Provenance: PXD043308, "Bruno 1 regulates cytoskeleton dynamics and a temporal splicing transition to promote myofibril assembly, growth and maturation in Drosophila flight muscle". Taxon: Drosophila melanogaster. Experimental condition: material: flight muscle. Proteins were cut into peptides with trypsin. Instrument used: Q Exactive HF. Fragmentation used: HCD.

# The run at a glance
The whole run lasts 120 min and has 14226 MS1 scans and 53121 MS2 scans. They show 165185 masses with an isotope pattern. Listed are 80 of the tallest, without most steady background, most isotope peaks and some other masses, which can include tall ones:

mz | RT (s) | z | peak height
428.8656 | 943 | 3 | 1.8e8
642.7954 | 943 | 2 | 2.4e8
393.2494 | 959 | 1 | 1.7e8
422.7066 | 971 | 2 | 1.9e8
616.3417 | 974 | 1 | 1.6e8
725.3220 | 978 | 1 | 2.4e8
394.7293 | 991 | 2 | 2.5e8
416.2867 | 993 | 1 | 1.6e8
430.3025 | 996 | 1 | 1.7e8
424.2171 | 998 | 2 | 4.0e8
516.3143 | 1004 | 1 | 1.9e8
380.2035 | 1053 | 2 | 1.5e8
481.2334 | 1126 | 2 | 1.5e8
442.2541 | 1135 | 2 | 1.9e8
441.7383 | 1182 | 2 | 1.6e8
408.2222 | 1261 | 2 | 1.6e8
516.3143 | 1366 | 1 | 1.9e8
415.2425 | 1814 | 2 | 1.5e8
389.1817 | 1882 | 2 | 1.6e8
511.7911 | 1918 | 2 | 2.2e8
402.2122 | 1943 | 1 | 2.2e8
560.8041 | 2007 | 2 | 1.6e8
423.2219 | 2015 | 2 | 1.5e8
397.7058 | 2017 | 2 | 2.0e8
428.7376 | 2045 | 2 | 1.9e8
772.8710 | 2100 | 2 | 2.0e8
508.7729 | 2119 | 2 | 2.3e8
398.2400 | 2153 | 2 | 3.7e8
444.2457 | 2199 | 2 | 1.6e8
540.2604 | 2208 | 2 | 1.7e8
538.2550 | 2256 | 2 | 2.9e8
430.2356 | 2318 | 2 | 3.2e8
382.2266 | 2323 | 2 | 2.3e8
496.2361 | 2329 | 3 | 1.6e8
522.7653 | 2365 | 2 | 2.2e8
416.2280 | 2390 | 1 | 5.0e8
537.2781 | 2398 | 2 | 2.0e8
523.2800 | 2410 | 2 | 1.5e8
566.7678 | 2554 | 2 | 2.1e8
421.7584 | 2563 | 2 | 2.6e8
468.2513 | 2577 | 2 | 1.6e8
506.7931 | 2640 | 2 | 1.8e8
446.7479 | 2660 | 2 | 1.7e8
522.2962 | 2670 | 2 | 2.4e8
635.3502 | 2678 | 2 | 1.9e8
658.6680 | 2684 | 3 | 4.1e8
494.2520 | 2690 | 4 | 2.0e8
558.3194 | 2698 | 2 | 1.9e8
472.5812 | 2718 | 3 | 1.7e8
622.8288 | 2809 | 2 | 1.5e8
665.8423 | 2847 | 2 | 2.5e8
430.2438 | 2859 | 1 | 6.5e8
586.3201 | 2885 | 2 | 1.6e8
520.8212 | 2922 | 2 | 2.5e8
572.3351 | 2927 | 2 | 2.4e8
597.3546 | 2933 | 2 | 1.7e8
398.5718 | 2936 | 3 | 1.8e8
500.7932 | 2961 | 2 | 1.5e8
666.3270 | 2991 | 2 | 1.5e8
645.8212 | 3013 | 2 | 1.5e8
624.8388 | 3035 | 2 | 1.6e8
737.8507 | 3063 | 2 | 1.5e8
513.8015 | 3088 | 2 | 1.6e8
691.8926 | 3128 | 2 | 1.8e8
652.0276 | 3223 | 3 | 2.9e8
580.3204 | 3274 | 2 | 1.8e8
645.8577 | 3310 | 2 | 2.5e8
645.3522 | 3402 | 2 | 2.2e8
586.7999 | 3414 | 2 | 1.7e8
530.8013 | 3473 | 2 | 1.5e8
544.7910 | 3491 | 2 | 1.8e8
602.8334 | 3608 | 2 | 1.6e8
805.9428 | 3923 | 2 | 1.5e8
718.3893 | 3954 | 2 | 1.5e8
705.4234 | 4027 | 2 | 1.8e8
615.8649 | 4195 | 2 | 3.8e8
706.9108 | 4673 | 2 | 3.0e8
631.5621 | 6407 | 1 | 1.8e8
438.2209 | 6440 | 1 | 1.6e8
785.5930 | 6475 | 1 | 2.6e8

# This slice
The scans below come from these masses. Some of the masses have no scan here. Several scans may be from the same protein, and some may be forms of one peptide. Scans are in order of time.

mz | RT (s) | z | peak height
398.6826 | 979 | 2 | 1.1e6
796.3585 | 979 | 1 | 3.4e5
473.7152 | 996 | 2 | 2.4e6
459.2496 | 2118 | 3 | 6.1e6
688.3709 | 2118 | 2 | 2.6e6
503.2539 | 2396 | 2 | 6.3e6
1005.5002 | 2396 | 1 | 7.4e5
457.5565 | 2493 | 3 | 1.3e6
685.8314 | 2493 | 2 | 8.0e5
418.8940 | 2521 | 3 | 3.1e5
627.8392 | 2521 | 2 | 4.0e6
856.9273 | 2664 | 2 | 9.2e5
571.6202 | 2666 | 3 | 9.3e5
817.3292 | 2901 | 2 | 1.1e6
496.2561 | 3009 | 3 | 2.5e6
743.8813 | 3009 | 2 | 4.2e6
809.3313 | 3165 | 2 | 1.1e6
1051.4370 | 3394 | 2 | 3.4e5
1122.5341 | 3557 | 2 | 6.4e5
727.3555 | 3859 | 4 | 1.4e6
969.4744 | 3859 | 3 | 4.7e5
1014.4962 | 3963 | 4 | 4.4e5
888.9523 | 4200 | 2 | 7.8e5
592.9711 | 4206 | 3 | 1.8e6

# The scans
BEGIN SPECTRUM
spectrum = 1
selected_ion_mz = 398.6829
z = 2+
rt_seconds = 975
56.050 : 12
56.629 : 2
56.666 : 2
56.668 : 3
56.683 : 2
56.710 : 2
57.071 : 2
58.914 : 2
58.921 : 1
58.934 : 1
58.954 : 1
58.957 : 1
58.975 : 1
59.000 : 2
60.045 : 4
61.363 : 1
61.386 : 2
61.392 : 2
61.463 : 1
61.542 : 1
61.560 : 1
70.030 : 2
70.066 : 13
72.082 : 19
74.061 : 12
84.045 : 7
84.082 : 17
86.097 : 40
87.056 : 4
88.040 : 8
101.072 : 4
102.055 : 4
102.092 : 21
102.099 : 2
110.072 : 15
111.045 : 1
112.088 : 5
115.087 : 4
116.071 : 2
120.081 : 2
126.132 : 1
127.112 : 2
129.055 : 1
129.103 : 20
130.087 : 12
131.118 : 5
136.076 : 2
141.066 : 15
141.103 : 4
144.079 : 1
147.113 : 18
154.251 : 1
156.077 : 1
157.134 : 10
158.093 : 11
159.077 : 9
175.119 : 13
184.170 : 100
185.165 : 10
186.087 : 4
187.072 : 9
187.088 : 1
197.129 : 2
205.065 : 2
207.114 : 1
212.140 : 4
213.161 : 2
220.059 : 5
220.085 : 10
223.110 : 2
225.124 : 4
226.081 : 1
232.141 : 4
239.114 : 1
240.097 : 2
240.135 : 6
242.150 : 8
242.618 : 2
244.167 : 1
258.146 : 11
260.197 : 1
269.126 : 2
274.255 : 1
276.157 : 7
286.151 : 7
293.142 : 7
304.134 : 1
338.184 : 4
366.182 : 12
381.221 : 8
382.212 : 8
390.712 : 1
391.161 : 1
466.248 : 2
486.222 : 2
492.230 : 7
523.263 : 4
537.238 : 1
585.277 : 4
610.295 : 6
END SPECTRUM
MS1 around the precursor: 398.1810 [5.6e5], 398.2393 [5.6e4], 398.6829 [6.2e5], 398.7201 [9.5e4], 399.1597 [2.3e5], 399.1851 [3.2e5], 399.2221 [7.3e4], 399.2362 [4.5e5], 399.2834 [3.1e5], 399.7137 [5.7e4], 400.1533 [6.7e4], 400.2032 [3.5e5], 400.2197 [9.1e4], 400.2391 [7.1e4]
First choice: ADSGQYR (0.90)
From: Bent, isoform I (bt, L0MN91)
Fragment ions: y1 = 175.119, y1-17 = 158.093, b2 = 187.072, a2 = 159.077, imm D = 88.040, imm Q-17 = 84.045, y5 = 610.295, imm R-17 = 112.088, y4 = 523.263, y2 = 338.184, imm Q = 101.072, imm S = 60.045, y3 = 466.248, imm Y = 136.076

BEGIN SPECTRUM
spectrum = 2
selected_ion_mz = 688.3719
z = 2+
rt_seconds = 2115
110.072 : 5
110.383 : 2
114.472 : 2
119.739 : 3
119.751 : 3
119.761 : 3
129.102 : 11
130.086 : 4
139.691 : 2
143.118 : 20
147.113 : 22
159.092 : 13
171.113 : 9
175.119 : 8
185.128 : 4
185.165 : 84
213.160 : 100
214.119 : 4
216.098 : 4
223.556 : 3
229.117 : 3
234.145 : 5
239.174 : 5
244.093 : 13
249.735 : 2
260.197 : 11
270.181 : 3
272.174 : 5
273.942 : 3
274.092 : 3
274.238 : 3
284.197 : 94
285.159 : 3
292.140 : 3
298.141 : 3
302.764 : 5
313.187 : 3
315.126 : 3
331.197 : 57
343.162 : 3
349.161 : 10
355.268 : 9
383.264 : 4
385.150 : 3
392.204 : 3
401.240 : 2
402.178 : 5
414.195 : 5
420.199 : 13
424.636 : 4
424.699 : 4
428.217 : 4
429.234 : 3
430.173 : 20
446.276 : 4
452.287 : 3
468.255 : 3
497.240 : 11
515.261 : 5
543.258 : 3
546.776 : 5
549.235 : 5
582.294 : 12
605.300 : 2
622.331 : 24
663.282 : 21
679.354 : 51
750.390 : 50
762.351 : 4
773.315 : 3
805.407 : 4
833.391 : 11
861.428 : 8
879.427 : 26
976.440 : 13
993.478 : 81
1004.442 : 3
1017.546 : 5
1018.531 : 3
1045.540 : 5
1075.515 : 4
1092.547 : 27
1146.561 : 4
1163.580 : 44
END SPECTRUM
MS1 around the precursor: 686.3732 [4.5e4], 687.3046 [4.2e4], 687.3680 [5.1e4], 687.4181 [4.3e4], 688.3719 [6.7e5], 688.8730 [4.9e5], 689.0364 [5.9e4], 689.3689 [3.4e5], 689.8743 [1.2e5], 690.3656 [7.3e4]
First choice: VLAVNEAGPGHPSK (0.99)
From: Bent, isoform I (bt, L0MN91)
Fragment ions: b2 = 213.160, b3 = 284.197, a2 = 185.165, y10 = 993.478, y3 = 331.197, y7 = 679.354, y8 = 750.390, y12 = 1163.580, y11 = 1092.547, y9 = 879.427, y6 = 622.331, y1 = 147.113, internal AV-28 = 143.118, y10-17 = 976.440, internal NE = 244.093, y12^2 = 582.294, y10^2 = 497.240, y1-18 = 129.102, internal GPGH = 349.161, a4 = 355.268, internal AV = 171.113, y9-18 = 861.428, y2 = 234.145, internal AVNE = 414.195, y11^2 = 546.776, a11 = 1017.546, b11 = 1045.540, imm H = 110.072, internal LA = 185.128, b4 = 383.264, internal NE-28 = 216.098, y1-17 = 130.086, internal VN = 214.119, y11-17 = 1075.515, y12-17 = 1146.561, y4 = 468.255, internal VNE = 343.162, y3-18 = 313.187, internal PGH = 292.140, y6-17 = 605.300

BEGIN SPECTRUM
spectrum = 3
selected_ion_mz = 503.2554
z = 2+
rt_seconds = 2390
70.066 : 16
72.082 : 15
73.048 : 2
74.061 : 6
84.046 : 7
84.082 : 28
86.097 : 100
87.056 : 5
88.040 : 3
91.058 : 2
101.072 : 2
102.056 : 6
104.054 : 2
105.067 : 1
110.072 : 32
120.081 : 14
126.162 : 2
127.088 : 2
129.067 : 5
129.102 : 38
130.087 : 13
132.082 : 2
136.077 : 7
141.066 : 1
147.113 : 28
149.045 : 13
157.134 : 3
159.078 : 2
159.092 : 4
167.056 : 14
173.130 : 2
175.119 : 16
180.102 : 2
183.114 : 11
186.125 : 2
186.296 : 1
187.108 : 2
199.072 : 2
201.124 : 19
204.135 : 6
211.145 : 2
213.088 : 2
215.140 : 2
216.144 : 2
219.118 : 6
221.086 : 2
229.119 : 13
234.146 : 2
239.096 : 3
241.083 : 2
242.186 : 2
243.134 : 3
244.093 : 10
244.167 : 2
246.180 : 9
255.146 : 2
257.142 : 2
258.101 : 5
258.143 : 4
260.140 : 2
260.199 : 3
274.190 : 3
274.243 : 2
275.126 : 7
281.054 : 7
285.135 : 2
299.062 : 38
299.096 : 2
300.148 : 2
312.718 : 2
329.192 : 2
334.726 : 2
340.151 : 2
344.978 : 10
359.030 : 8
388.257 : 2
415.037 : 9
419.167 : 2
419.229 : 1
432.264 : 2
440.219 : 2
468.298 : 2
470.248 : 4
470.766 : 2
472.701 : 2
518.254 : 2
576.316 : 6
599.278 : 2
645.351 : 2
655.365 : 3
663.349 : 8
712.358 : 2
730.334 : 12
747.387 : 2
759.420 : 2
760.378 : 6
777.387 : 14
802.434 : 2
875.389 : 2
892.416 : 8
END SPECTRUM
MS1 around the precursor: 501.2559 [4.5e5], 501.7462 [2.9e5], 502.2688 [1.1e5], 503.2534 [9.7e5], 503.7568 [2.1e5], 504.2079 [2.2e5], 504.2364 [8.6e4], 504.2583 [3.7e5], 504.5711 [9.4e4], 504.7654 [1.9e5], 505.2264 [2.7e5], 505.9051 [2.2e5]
First choice: LDNSGSWVK (0.99)
From: Bent, isoform I (bt, L0MN91)
Fragment ions: imm L/I = 86.097, y1-18 = 129.102, imm K-17 = 84.082, y1 = 147.113, a2 = 201.124, imm V = 72.082, y7 = 777.387, b2 = 229.119, y1-17 = 130.087, y2 = 246.180, y8 = 892.416, y6 = 663.349, y5 = 576.316, imm N = 87.056, imm W = 159.092, imm D = 88.040, y8-17 = 875.389, y3 = 432.264

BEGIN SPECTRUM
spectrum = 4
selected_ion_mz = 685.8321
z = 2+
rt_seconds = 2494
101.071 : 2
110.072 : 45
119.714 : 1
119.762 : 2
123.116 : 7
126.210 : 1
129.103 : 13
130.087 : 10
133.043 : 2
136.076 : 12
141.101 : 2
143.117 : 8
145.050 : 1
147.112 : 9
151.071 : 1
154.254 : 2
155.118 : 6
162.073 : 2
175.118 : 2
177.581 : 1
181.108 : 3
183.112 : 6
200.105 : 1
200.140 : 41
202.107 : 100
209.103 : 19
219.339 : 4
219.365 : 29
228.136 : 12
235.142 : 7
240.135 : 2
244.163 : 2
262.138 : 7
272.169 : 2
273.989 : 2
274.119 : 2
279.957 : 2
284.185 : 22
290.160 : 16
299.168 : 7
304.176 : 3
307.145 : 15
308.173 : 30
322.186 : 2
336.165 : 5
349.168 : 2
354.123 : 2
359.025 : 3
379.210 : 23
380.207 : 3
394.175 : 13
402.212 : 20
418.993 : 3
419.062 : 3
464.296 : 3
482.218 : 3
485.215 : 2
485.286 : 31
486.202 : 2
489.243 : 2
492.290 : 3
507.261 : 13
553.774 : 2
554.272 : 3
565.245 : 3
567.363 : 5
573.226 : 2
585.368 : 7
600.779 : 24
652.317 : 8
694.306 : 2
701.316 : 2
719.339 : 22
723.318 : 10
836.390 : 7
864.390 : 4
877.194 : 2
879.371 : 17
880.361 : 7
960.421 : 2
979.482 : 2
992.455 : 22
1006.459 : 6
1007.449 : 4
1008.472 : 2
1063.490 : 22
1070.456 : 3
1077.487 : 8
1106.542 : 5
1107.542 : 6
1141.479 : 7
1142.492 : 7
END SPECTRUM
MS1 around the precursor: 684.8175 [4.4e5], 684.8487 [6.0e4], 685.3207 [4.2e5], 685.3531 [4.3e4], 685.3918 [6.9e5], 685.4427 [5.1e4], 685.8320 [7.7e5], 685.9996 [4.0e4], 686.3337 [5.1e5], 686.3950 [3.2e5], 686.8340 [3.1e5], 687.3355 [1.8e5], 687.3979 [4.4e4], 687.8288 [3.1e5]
First choice: AVHALC(+57.02)PDLSC(+57.02)K (0.99)
From: Bent, isoform I (bt, L0MN91)
Fragment ions: imm H = 110.072, b3 = 308.173, y10^2 = 600.779, b4 = 379.210, y9 = 1063.490, y6 = 719.339, y8 = 992.455, y7 = 879.371, b3-18 = 290.160, y2 = 307.145, y1-18 = 129.103, y3 = 394.175, y4 = 507.261, y1-17 = 130.087, y1 = 147.112, a2 = 143.117, b6 = 652.317, b8 = 864.390, internal HALC(+57.02) = 482.218, b5 = 492.290, a5 = 464.296, imm C(cam) = 133.043, internal HAL = 322.186, internal LC(+57.02)PD = 486.202, b9^2 = 489.243, y6-18 = 701.316

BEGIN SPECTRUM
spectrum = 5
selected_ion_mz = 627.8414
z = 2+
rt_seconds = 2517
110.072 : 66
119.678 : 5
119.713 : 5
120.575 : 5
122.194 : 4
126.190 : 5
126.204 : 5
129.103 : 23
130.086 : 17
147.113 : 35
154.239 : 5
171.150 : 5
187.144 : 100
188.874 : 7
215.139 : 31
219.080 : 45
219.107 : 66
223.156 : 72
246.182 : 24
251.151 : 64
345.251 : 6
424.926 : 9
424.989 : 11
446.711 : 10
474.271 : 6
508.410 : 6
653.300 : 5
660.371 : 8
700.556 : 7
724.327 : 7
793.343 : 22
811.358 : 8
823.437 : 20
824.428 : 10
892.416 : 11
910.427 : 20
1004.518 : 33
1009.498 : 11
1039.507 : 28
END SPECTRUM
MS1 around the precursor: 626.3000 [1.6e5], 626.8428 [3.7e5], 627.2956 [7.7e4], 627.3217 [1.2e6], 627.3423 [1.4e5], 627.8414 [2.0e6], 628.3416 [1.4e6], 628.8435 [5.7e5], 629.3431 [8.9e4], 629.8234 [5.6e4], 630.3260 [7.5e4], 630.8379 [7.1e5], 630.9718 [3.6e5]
First choice: HLTDDAASVVVK (0.99)
From: Bent, isoform I (bt, L0MN91)
Fragment ions: internal LT-28 = 187.144, a2 = 223.156, imm H = 110.072, b2 = 251.151, y1 = 147.113, y10 = 1004.518, internal LT = 215.139, y2 = 246.182, y1-18 = 129.103, b8-18 = 793.343, b9 = 910.427, y1-17 = 130.086, b10 = 1009.498, b9-18 = 892.416, b9-18^2 = 446.711, b8 = 811.358, b7 = 724.327, y3 = 345.251

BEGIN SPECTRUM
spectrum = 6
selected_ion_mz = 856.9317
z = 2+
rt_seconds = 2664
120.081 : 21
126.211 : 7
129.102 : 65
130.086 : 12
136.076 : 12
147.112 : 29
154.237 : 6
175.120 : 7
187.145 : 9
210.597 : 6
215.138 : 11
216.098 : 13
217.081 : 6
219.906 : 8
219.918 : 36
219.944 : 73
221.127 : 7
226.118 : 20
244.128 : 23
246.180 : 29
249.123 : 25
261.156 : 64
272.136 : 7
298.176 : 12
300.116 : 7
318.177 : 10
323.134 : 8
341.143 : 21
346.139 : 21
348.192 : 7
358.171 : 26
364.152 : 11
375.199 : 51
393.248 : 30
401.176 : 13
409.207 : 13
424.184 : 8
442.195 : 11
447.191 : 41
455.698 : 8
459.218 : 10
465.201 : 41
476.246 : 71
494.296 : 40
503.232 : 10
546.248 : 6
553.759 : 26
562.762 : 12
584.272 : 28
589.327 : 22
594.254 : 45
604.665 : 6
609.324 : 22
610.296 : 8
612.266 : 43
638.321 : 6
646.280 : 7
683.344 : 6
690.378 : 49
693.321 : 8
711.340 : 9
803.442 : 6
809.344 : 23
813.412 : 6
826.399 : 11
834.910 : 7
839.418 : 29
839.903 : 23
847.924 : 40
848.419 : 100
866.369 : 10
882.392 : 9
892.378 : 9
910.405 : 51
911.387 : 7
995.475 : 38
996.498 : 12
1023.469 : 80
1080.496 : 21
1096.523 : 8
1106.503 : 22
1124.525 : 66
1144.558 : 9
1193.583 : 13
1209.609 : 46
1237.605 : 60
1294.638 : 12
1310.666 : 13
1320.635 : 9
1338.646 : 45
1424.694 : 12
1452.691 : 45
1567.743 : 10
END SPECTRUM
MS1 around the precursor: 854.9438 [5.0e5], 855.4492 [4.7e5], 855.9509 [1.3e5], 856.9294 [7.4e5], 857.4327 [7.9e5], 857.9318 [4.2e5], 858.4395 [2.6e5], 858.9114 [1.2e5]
First choice: RDETGSYTITLTNNK (0.90)
From: Bent, isoform I (bt, L0MN91)
Fragment ions: parent-17^2 = 848.419, b9 = 1023.469, y4 = 476.246, b10 = 1124.525, y1-18 = 129.102, y2 = 261.156, b11 = 1237.605, y3 = 375.199, b8 = 910.405, y6 = 690.378, a11 = 1209.609, b12 = 1338.646, b13 = 1452.691, b8-17^2 = 447.191, parent-18^2 = 847.924, a9 = 995.475, y1 = 147.112, b10-18^2 = 553.759, y3-17 = 358.171, b7 = 809.344, y2-17 = 244.128, y5 = 589.327, b10-18 = 1106.503, b3 = 401.176, internal TN = 216.098, a12 = 1310.666, imm Y = 136.076, b10^2 = 562.762, y1-17 = 130.086, y13-17 = 1424.694, internal TI = 215.138, y4-17 = 459.218, b9-18^2 = 503.232, b12-18 = 1320.635, a8 = 882.392, internal TI-28 = 187.145, b8-18 = 892.378, b8^2 = 455.698, b11-18^2 = 610.296, a10 = 1096.523, b6 = 646.280, b2 = 272.136

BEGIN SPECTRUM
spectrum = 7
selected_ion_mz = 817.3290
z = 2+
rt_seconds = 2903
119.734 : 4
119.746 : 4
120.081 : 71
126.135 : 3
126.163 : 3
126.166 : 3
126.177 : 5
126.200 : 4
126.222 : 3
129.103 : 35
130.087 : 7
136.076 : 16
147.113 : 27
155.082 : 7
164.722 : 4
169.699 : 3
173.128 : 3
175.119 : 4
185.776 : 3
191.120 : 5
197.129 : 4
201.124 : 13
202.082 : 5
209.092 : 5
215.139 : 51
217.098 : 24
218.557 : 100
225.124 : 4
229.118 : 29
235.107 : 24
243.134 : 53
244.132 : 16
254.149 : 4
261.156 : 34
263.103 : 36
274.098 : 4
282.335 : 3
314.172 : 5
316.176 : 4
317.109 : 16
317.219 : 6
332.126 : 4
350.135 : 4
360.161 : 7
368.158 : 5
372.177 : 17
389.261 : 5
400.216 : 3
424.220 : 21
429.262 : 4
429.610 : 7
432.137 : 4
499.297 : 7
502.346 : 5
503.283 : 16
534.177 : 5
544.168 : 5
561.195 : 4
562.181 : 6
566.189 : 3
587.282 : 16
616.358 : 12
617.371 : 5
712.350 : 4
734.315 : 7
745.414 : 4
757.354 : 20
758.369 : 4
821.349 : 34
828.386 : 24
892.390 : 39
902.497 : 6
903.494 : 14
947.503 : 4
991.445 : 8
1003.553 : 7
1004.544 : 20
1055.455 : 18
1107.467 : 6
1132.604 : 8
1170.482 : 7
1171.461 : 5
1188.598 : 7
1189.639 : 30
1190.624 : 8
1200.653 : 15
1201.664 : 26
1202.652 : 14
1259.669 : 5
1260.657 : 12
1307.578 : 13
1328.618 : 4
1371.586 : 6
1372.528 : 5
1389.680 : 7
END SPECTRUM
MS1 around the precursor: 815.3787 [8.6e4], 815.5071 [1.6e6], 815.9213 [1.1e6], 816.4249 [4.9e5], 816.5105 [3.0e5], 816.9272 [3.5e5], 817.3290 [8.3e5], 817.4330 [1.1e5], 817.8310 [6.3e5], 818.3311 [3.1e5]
First choice: FDSNDYASM(+15.99)YYNK (0.99)
From: Bent, isoform I (bt, L0MN91)
Fragment ions: imm F = 120.081, y7 = 892.390, b2 = 263.103, y1-18 = 129.103, y2 = 261.156, y6 = 821.349, y1 = 147.113, y7-64 = 828.386, a2 = 235.107, y3 = 424.220, y6-64 = 757.354, y8 = 1055.455, y2-17 = 244.132, imm Y = 136.076, internal DSN = 317.109, y4 = 587.282, y5 = 734.315, y1-17 = 130.087, y9 = 1170.482, b5-17 = 562.181, internal DSND = 432.137, b3 = 350.135, b3-18 = 332.126, b5-18 = 561.195
Likely interfering peptide: LEEAGGATSAQIELNK [z=2] - b2 = 243.134, b3 = 372.177, y4 = 503.283, y8 = 902.497, y13 = 1259.669

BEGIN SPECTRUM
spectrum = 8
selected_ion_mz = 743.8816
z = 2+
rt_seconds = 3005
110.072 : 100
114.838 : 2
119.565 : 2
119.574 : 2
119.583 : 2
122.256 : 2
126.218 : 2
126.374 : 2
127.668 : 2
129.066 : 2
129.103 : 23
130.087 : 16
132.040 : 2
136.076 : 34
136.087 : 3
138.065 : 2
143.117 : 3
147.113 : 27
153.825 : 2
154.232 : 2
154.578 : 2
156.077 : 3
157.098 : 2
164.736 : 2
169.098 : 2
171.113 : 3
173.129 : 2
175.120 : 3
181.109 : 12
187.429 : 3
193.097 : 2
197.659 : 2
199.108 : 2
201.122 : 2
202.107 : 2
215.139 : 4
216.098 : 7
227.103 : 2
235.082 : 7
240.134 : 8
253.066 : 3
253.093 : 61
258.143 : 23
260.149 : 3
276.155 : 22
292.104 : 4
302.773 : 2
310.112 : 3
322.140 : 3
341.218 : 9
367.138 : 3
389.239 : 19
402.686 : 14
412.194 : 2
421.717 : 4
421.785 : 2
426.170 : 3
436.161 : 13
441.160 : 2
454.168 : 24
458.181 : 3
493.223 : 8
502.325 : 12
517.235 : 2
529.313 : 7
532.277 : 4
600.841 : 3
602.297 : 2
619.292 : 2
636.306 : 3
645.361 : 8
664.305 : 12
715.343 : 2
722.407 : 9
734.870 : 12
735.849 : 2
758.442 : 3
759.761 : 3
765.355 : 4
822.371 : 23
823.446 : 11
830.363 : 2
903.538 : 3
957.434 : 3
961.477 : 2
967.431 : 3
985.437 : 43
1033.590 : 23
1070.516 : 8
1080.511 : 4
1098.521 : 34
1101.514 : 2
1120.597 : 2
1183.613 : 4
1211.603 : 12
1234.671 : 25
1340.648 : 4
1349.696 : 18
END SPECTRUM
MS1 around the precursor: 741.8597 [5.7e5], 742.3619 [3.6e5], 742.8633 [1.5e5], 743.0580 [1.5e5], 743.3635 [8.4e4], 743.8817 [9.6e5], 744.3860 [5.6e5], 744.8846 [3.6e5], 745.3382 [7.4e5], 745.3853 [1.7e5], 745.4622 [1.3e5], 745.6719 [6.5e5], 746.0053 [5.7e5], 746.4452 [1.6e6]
First choice: HDGGSPITGYIIEK (0.99)
From: Bent, isoform I (bt, L0MN91)
Fragment ions: imm H = 110.072, b2 = 253.093, b10 = 985.437, imm Y = 136.076, b11 = 1098.521, y1 = 147.113, y12 = 1234.671, b5 = 454.168, y9 = 1033.590, b9 = 822.371, y2-18 = 258.143, y1-18 = 129.103, y2 = 276.155, y3 = 389.239, y13 = 1349.696, y1-17 = 130.087, b9-18^2 = 402.686, b5-18 = 436.161, parent-18^2 = 734.870, b12 = 1211.603, y4 = 502.325, b7 = 664.305, y6 = 722.407, internal PITGYI = 645.361, b10^2 = 493.223, b2-18 = 235.082, internal PITGY = 532.277, a12 = 1183.613, b13 = 1340.648, b8 = 765.355, b11-18 = 1080.511, internal IT = 215.139, b3-18 = 292.104, b3 = 310.112, a7 = 636.306, b4 = 367.138, internal TGY = 322.140, a5 = 426.170, b10-18 = 967.431

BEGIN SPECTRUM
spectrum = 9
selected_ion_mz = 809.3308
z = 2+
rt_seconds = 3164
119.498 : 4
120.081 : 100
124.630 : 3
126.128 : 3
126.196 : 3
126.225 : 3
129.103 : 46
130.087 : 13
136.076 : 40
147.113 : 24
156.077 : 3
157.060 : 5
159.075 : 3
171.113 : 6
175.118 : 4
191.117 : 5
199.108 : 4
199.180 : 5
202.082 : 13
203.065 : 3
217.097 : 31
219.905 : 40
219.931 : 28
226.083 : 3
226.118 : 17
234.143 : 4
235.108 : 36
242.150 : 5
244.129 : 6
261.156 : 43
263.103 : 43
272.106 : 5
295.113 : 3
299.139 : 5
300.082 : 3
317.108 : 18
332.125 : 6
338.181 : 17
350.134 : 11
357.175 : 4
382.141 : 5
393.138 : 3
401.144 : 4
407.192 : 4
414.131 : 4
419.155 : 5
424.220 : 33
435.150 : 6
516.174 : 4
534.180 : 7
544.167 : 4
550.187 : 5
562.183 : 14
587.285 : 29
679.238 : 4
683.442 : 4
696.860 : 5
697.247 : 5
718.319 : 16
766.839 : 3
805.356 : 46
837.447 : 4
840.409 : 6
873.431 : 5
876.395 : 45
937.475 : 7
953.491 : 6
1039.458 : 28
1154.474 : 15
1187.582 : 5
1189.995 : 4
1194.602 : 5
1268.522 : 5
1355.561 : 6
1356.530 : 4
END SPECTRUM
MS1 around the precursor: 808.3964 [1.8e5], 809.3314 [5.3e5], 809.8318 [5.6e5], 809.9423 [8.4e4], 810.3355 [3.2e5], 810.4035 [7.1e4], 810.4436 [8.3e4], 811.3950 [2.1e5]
Compared with scan 7, the neutral mass is about 16.00 Da lighter. The peaks in common include that scan's b2, b3, y1, y2, y3 and y4. Shifted by that mass: scan 7's y5 to 718.319, y6 to 805.356, y7 to 876.395, y8 to 1039.458, y9 to 1154.474.
First choice: FDSNDYASMYYNK (0.99)
From: Bent, isoform I (bt, L0MN91)
Fragment ions: imm F = 120.081, y6 = 805.356, y1-18 = 129.103, y7 = 876.395, b2 = 263.103, y2 = 261.156, imm Y = 136.076, a2 = 235.108, y3 = 424.220, y4 = 587.285, y8 = 1039.458, y1 = 147.113, internal DSN = 317.108, y5 = 718.319, y9 = 1154.474, b5-17 = 562.183, y1-17 = 130.087, internal SN = 202.082, b3 = 350.134, y11 = 1355.561, y2-17 = 244.129, b3-18 = 332.125, y10 = 1268.522, internal SMY = 382.141, y3-17 = 407.192, internal MY = 295.113, internal NDY = 393.138, internal DS = 203.065, internal AS = 159.075

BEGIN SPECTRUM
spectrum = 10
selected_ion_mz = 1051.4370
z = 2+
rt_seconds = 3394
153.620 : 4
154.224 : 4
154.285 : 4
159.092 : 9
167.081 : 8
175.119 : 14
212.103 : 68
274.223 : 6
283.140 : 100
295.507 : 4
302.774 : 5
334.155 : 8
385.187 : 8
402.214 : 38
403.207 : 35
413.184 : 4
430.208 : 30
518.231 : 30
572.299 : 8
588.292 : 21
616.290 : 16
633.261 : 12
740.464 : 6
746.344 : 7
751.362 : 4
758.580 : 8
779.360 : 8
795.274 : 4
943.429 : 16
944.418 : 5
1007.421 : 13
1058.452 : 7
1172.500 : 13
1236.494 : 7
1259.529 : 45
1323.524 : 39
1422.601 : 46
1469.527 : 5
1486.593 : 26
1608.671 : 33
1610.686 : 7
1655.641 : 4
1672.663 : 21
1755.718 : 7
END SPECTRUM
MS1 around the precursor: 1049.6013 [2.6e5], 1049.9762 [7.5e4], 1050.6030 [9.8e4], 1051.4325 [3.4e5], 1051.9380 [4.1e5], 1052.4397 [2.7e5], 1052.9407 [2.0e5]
First choice: PNAFWYSNDNM(+15.99)LDDNNR (0.99)
From: Bent, isoform I (bt, L0MN91)
Fragment ions: b3 = 283.140, b2 = 212.103, y11-64 = 1259.529, y11 = 1323.524, a4 = 402.214, y3 = 403.207, y13-64 = 1608.671, b4 = 430.208, y4 = 518.231, y12 = 1486.593, y13 = 1672.663, a5 = 588.292, y8-64 = 943.429, b5 = 616.290, y1 = 175.119, y8 = 1007.421, y10-64 = 1172.500, y5 = 633.261, imm W = 159.092, b6 = 779.360, internal FW = 334.155, y6 = 746.344, y10 = 1236.494, y9-64 = 1058.452, y13-17 = 1655.641, a6 = 751.362, b4-17 = 413.184

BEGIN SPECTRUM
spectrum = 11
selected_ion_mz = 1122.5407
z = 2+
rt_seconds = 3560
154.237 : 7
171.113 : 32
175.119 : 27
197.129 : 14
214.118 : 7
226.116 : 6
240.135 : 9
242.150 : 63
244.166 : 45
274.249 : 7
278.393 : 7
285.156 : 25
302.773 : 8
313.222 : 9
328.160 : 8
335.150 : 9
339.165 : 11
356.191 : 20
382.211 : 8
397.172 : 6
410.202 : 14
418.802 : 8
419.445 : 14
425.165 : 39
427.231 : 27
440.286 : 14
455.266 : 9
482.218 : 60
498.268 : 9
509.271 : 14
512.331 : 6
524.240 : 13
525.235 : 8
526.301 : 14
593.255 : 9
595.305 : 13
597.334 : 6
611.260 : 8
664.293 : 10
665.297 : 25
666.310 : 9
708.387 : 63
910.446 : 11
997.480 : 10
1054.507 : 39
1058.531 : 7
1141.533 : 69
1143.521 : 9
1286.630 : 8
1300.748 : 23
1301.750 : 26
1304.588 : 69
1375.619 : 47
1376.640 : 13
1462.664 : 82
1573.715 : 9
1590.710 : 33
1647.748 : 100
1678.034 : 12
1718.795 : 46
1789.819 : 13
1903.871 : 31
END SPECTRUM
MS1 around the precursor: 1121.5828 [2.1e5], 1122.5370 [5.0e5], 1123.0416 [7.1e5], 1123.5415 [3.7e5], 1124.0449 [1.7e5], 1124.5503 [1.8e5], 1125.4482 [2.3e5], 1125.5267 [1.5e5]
First choice: VAAVNAAGQSAYSGSSDLIFC(+57.02)R (0.99)
From: Bent, isoform I (bt, L0MN91)
Fragment ions: y15 = 1647.748, y13 = 1462.664, y10 = 1141.533, y11 = 1304.588, b3 = 242.150, y5 = 708.387, y3 = 482.218, y12 = 1375.619, y16 = 1718.795, y9 = 1054.507, y14 = 1590.710, b2 = 171.113, y18 = 1903.871, y1 = 175.119, internal AVN = 285.156, internal AAVN = 356.191, b6 = 526.301, b6-17 = 509.271, y17 = 1789.819, y4 = 595.305, y7 = 910.446, y8 = 997.480, b5 = 455.266, y2 = 335.150, y14-17 = 1573.715, internal AAGQ = 328.160, internal VN = 214.118, b7 = 597.334

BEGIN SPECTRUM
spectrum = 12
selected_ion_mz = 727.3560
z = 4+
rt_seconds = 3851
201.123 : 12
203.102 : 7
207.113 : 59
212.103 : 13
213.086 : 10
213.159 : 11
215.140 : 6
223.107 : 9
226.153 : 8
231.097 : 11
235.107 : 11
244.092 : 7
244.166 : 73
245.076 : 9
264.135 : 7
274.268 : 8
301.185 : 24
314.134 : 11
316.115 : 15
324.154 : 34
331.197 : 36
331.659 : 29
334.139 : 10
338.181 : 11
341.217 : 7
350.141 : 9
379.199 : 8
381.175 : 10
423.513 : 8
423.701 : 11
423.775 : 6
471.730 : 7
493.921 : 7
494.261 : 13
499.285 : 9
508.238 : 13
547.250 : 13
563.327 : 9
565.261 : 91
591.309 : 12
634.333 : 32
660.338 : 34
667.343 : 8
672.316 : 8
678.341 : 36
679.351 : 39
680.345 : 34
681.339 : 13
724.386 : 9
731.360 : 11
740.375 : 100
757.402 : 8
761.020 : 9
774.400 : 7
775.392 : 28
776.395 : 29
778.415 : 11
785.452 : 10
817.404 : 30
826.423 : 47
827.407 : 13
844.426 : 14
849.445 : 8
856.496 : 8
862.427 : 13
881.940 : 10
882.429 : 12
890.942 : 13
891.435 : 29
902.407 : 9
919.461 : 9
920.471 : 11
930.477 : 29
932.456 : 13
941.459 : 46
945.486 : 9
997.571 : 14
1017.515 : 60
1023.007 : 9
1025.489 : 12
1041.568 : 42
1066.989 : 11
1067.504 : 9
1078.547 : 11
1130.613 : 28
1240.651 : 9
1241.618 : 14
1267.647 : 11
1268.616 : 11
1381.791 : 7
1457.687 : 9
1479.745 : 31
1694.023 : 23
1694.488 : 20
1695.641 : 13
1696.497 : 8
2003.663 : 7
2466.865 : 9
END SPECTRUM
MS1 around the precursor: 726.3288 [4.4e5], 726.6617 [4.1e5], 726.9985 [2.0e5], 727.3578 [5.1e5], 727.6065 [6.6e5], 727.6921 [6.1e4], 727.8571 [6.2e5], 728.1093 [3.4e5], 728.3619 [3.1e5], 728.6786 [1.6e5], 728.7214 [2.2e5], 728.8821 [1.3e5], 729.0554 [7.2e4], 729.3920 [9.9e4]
First choice: PSPPEGPLSYTETAPDHISLHWYSPK (0.99)
From: Bent, isoform I (bt, L0MN91)
Fragment ions: y12^2 = 740.375, b6 = 565.261, y2 = 244.166, y8 = 1017.515, y14^2 = 826.423, y16^2 = 941.459, y3 = 331.197, y5 = 680.345, internal PPE = 324.154, y10^2 = 634.333, y12 = 1479.745, y6 = 817.404, y7 = 930.477, b8 = 775.392, y9 = 1130.613, b9-18 = 844.426, y15^2 = 890.942, y16-18^2 = 932.456, y24^4 = 681.339, b6-18 = 547.250, b9 = 862.427, b5 = 508.238, y4 = 494.261, b10 = 1025.489, y15-17^2 = 882.429, internal LS = 201.123, internal HIS = 338.181, y12-18^2 = 731.360, internal TE = 231.097, y10 = 1267.647, internal PPEG = 381.175, y15-18^2 = 881.940, internal PD = 213.086, y17^2 = 1023.007, b8-18 = 757.402, y2-18 = 226.153, b4 = 379.199, y12^3 = 493.921, internal TE-28 = 203.102, b3-18 = 264.135

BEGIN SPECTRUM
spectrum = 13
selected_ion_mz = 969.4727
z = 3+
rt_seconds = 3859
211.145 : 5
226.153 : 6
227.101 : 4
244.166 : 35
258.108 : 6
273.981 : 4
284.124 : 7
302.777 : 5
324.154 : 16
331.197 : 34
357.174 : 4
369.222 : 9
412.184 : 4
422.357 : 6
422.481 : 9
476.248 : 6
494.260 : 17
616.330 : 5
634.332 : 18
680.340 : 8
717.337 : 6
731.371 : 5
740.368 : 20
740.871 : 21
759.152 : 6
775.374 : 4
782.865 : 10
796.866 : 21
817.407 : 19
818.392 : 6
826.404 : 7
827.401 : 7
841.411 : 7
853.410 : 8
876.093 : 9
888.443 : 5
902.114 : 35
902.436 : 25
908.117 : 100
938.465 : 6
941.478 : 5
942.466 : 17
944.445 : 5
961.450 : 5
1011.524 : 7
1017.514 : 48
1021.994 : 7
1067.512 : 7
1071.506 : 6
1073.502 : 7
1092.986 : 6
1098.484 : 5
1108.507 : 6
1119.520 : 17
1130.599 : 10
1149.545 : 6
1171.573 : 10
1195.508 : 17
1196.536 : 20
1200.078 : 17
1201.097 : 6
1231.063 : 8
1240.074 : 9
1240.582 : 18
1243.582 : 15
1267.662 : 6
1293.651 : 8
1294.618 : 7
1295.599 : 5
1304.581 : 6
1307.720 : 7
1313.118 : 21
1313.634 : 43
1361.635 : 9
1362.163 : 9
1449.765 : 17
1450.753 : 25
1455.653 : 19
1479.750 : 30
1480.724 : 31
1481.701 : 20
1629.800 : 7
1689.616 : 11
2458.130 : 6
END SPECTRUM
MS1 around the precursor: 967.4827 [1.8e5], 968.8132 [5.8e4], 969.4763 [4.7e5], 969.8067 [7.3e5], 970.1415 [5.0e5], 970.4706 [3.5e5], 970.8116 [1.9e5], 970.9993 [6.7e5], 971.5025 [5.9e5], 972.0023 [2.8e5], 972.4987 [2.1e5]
Same neutral mass as scan 12, in a different charge state and at about the same time. The peaks in common include that scan's y8, y9, y10, y10^2, y12, y12^2, y14^2 and y16^2.
First choice: PSPPEGPLSYTETAPDHISLHWYSPK (0.99)
From: Bent, isoform I (bt, L0MN91)
Fragment ions: y8 = 1017.514, y2 = 244.166, y3 = 331.197, y12 = 1479.750, y12^2 13C = 740.871, y23^2 = 1313.118, y12^2 = 740.368, y6 = 817.407, y10^2 = 634.332, y4 = 494.260, y21^2 = 1200.078, internal PPE = 324.154, y9 = 1130.599, y20^2 = 1171.573, y24^2 = 1361.635, y5 = 680.340, y14^2 = 826.404, internal PEG = 284.124, y2-18 = 226.153, y10 = 1267.662, y4-18 = 476.248, y16^2 = 941.478, y12-18^2 = 731.371

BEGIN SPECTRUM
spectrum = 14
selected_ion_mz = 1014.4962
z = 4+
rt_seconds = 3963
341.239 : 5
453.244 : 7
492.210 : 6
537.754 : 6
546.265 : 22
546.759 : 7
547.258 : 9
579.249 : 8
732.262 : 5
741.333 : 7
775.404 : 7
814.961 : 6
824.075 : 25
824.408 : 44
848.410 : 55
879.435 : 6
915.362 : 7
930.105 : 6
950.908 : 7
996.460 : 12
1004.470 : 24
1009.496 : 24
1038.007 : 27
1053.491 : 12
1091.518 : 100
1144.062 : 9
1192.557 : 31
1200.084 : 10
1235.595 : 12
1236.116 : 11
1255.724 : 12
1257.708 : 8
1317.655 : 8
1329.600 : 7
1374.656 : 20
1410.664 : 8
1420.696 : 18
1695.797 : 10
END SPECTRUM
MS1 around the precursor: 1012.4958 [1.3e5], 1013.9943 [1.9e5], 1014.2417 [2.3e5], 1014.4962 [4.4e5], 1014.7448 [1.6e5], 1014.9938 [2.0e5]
First choice: GSDTASC(+57.02)HVTVVDRPLPPQGPLNAYDITPDTC(+57.02)TLAWK via the M+2 peak (0.90)
From: Bent, isoform I (bt, L0MN91)
Fragment ions: y9 = 1091.518, b16^2 = 848.410, b24^3 13C = 824.408, y10 = 1192.557, b20^2 = 1038.007, b24^3 = 824.075, b19^2 = 1009.496, y9^2 = 546.265, b26^2 = 1374.656, y12 = 1420.696, b24^2 = 1235.595, y22^2 = 1236.116, b16 = 1695.797, b23^2 = 1200.084, b9 = 915.362, b13 = 1329.600, y9-17^2 = 537.754, y7 = 879.435

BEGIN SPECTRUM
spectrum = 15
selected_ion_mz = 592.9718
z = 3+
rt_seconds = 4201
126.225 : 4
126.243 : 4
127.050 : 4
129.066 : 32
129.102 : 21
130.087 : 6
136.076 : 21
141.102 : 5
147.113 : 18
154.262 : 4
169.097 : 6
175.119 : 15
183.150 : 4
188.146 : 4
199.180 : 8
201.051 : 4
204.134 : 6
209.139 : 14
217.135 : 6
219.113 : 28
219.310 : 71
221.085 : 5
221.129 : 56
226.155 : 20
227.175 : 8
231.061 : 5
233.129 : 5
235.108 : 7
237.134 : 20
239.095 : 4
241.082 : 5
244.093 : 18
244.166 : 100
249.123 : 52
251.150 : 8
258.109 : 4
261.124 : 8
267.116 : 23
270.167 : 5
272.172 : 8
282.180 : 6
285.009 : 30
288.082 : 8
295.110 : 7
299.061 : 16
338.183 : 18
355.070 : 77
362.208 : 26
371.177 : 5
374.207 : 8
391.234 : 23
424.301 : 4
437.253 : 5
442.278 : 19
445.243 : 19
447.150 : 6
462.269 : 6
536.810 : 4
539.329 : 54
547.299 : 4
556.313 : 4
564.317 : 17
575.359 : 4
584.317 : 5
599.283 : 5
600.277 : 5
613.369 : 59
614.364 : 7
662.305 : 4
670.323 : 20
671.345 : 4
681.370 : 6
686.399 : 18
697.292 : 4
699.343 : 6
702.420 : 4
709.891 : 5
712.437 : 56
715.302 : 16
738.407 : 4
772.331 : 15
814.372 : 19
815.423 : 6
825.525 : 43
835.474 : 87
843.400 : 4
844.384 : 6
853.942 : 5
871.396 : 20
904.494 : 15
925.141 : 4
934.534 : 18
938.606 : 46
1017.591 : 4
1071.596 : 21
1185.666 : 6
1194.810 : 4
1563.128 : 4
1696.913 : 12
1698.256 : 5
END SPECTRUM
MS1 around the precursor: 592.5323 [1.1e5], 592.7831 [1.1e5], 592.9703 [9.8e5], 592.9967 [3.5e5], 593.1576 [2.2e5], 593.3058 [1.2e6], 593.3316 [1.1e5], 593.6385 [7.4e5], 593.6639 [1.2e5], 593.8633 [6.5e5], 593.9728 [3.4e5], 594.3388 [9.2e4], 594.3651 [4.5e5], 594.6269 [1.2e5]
First choice: AGDDFSIHVPYLAFPK (0.99)
From: Bent, isoform I (bt, L0MN91)
Fragment ions: y2 = 244.166, y7 = 835.474, b2 = 129.066, y3 = 391.234, y1-18 = 129.102, imm Y = 136.076, y9 = 1071.596, y2-18 = 226.155, y4-17 = 445.243, internal SIH = 338.183, y1 = 147.113, y8 = 934.534, b3 = 244.093, internal GDD = 288.082, y3-17 = 374.207, y4 = 462.269, y1-17 = 130.087, internal SIHV = 437.253, y12^2 = 709.891, y6 = 738.407, y5 = 575.359

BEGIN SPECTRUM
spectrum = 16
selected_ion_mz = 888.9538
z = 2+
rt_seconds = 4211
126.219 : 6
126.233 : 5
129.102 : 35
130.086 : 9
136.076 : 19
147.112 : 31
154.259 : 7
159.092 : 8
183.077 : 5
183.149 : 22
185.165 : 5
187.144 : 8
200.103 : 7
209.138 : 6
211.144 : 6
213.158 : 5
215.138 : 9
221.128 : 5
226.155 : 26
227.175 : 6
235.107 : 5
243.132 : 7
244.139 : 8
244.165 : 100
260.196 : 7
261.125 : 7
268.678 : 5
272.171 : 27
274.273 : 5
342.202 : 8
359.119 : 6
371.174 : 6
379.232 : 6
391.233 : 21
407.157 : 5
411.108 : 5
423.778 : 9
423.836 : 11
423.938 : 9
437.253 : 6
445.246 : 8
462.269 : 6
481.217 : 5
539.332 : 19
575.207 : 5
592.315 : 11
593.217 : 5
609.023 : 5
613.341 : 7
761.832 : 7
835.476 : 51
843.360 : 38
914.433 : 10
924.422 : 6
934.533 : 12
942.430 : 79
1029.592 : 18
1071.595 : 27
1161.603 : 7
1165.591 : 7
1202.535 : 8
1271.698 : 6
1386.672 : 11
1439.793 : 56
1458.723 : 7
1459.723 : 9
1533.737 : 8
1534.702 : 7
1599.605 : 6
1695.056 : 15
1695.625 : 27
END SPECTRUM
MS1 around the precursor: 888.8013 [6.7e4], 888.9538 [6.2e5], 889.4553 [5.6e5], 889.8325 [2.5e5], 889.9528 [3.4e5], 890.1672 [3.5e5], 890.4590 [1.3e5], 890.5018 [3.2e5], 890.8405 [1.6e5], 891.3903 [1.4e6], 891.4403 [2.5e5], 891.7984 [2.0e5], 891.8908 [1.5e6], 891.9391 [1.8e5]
The same neutral mass as scan 15, in a different charge state and at about the same time. Shared peaks include that scan's y1, y2, y3, y4, y7, y8 and y9.
First choice: AGDDFSIHVPYLAFPK (0.99)
From: Bent, isoform I (bt, L0MN91)
Fragment ions: y2 = 244.165, b9 = 942.430, y7 = 835.476, b8 = 843.360, y1-18 = 129.102, y1 = 147.112, y9 = 1071.595, y2-18 = 226.155, y3 = 391.233, imm Y = 136.076, y8 = 934.533, b13 = 1386.672, internal PYLAF = 592.315, a9 = 914.433, y1-17 = 130.086, b11 = 1202.535, y4-17 = 445.246, b14 = 1533.737, internal PY = 261.125, y4 = 462.269, b4 = 359.119, b9-18 = 924.422, y11 = 1271.698, b6 = 593.217, b6-18 = 575.207, internal FS = 235.107

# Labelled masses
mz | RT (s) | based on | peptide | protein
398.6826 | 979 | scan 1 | ADSGQYR | Bent, isoform I (L0MN91)
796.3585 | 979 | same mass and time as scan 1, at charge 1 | ADSGQYR | Bent, isoform I (L0MN91)
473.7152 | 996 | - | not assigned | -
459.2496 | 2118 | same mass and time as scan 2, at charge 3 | VLAVNEAGPGHPSK | Bent, isoform I (L0MN91)
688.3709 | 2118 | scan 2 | VLAVNEAGPGHPSK | Bent, isoform I (L0MN91)
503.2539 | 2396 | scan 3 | LDNSGSWVK | Bent, isoform I (L0MN91)
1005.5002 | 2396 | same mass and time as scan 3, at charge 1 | LDNSGSWVK | Bent, isoform I (L0MN91)
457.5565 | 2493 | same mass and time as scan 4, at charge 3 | AVHALC(+57.02)PDLSC(+57.02)K | Bent, isoform I (L0MN91)
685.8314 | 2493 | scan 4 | AVHALC(+57.02)PDLSC(+57.02)K | Bent, isoform I (L0MN91)
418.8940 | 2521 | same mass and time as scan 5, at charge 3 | HLTDDAASVVVK | Bent, isoform I (L0MN91)
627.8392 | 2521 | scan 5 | HLTDDAASVVVK | Bent, isoform I (L0MN91)
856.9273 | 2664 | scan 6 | RDETGSYTITLTNNK | Bent, isoform I (L0MN91)
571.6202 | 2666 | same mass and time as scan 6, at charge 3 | RDETGSYTITLTNNK | Bent, isoform I (L0MN91)
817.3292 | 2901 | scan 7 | FDSNDYASM(+15.99)YYNK | Bent, isoform I (L0MN91)
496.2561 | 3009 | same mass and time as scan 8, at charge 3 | HDGGSPITGYIIEK | Bent, isoform I (L0MN91)
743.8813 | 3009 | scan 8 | HDGGSPITGYIIEK | Bent, isoform I (L0MN91)
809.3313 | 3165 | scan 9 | FDSNDYASMYYNK | Bent, isoform I (L0MN91)
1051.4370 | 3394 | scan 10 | PNAFWYSNDNM(+15.99)LDDNNR | Bent, isoform I (L0MN91)
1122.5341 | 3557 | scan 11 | VAAVNAAGQSAYSGSSDLIFC(+57.02)R | Bent, isoform I (L0MN91)
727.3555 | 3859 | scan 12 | PSPPEGPLSYTETAPDHISLHWYSPK | Bent, isoform I (L0MN91)
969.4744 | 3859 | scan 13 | PSPPEGPLSYTETAPDHISLHWYSPK | Bent, isoform I (L0MN91)
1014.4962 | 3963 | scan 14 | GSDTASC(+57.02)HVTVVDRPLPPQGPLNAYDITPDTC(+57.02)TLAWK via the M+2 peak | Bent, isoform I (L0MN91)
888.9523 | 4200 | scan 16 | AGDDFSIHVPYLAFPK | Bent, isoform I (L0MN91)
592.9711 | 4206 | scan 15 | AGDDFSIHVPYLAFPK | Bent, isoform I (L0MN91)

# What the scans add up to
- Scans 1, 2, 3, 4, 5, 6, 7, 8, 9, 10, 11, 12, 13, 14, 15 and 16: 13 peptides of Bent, isoform I (bt, L0MN91). These scans cover residues 6192-6217, 6365-6378, 6507-6539, 6543-6554, 6559-6565, 6712-6725, 6736-6747, 6761-6782, 6838-6850, 6854-6905 and 6923-6931 of its 8866 residues.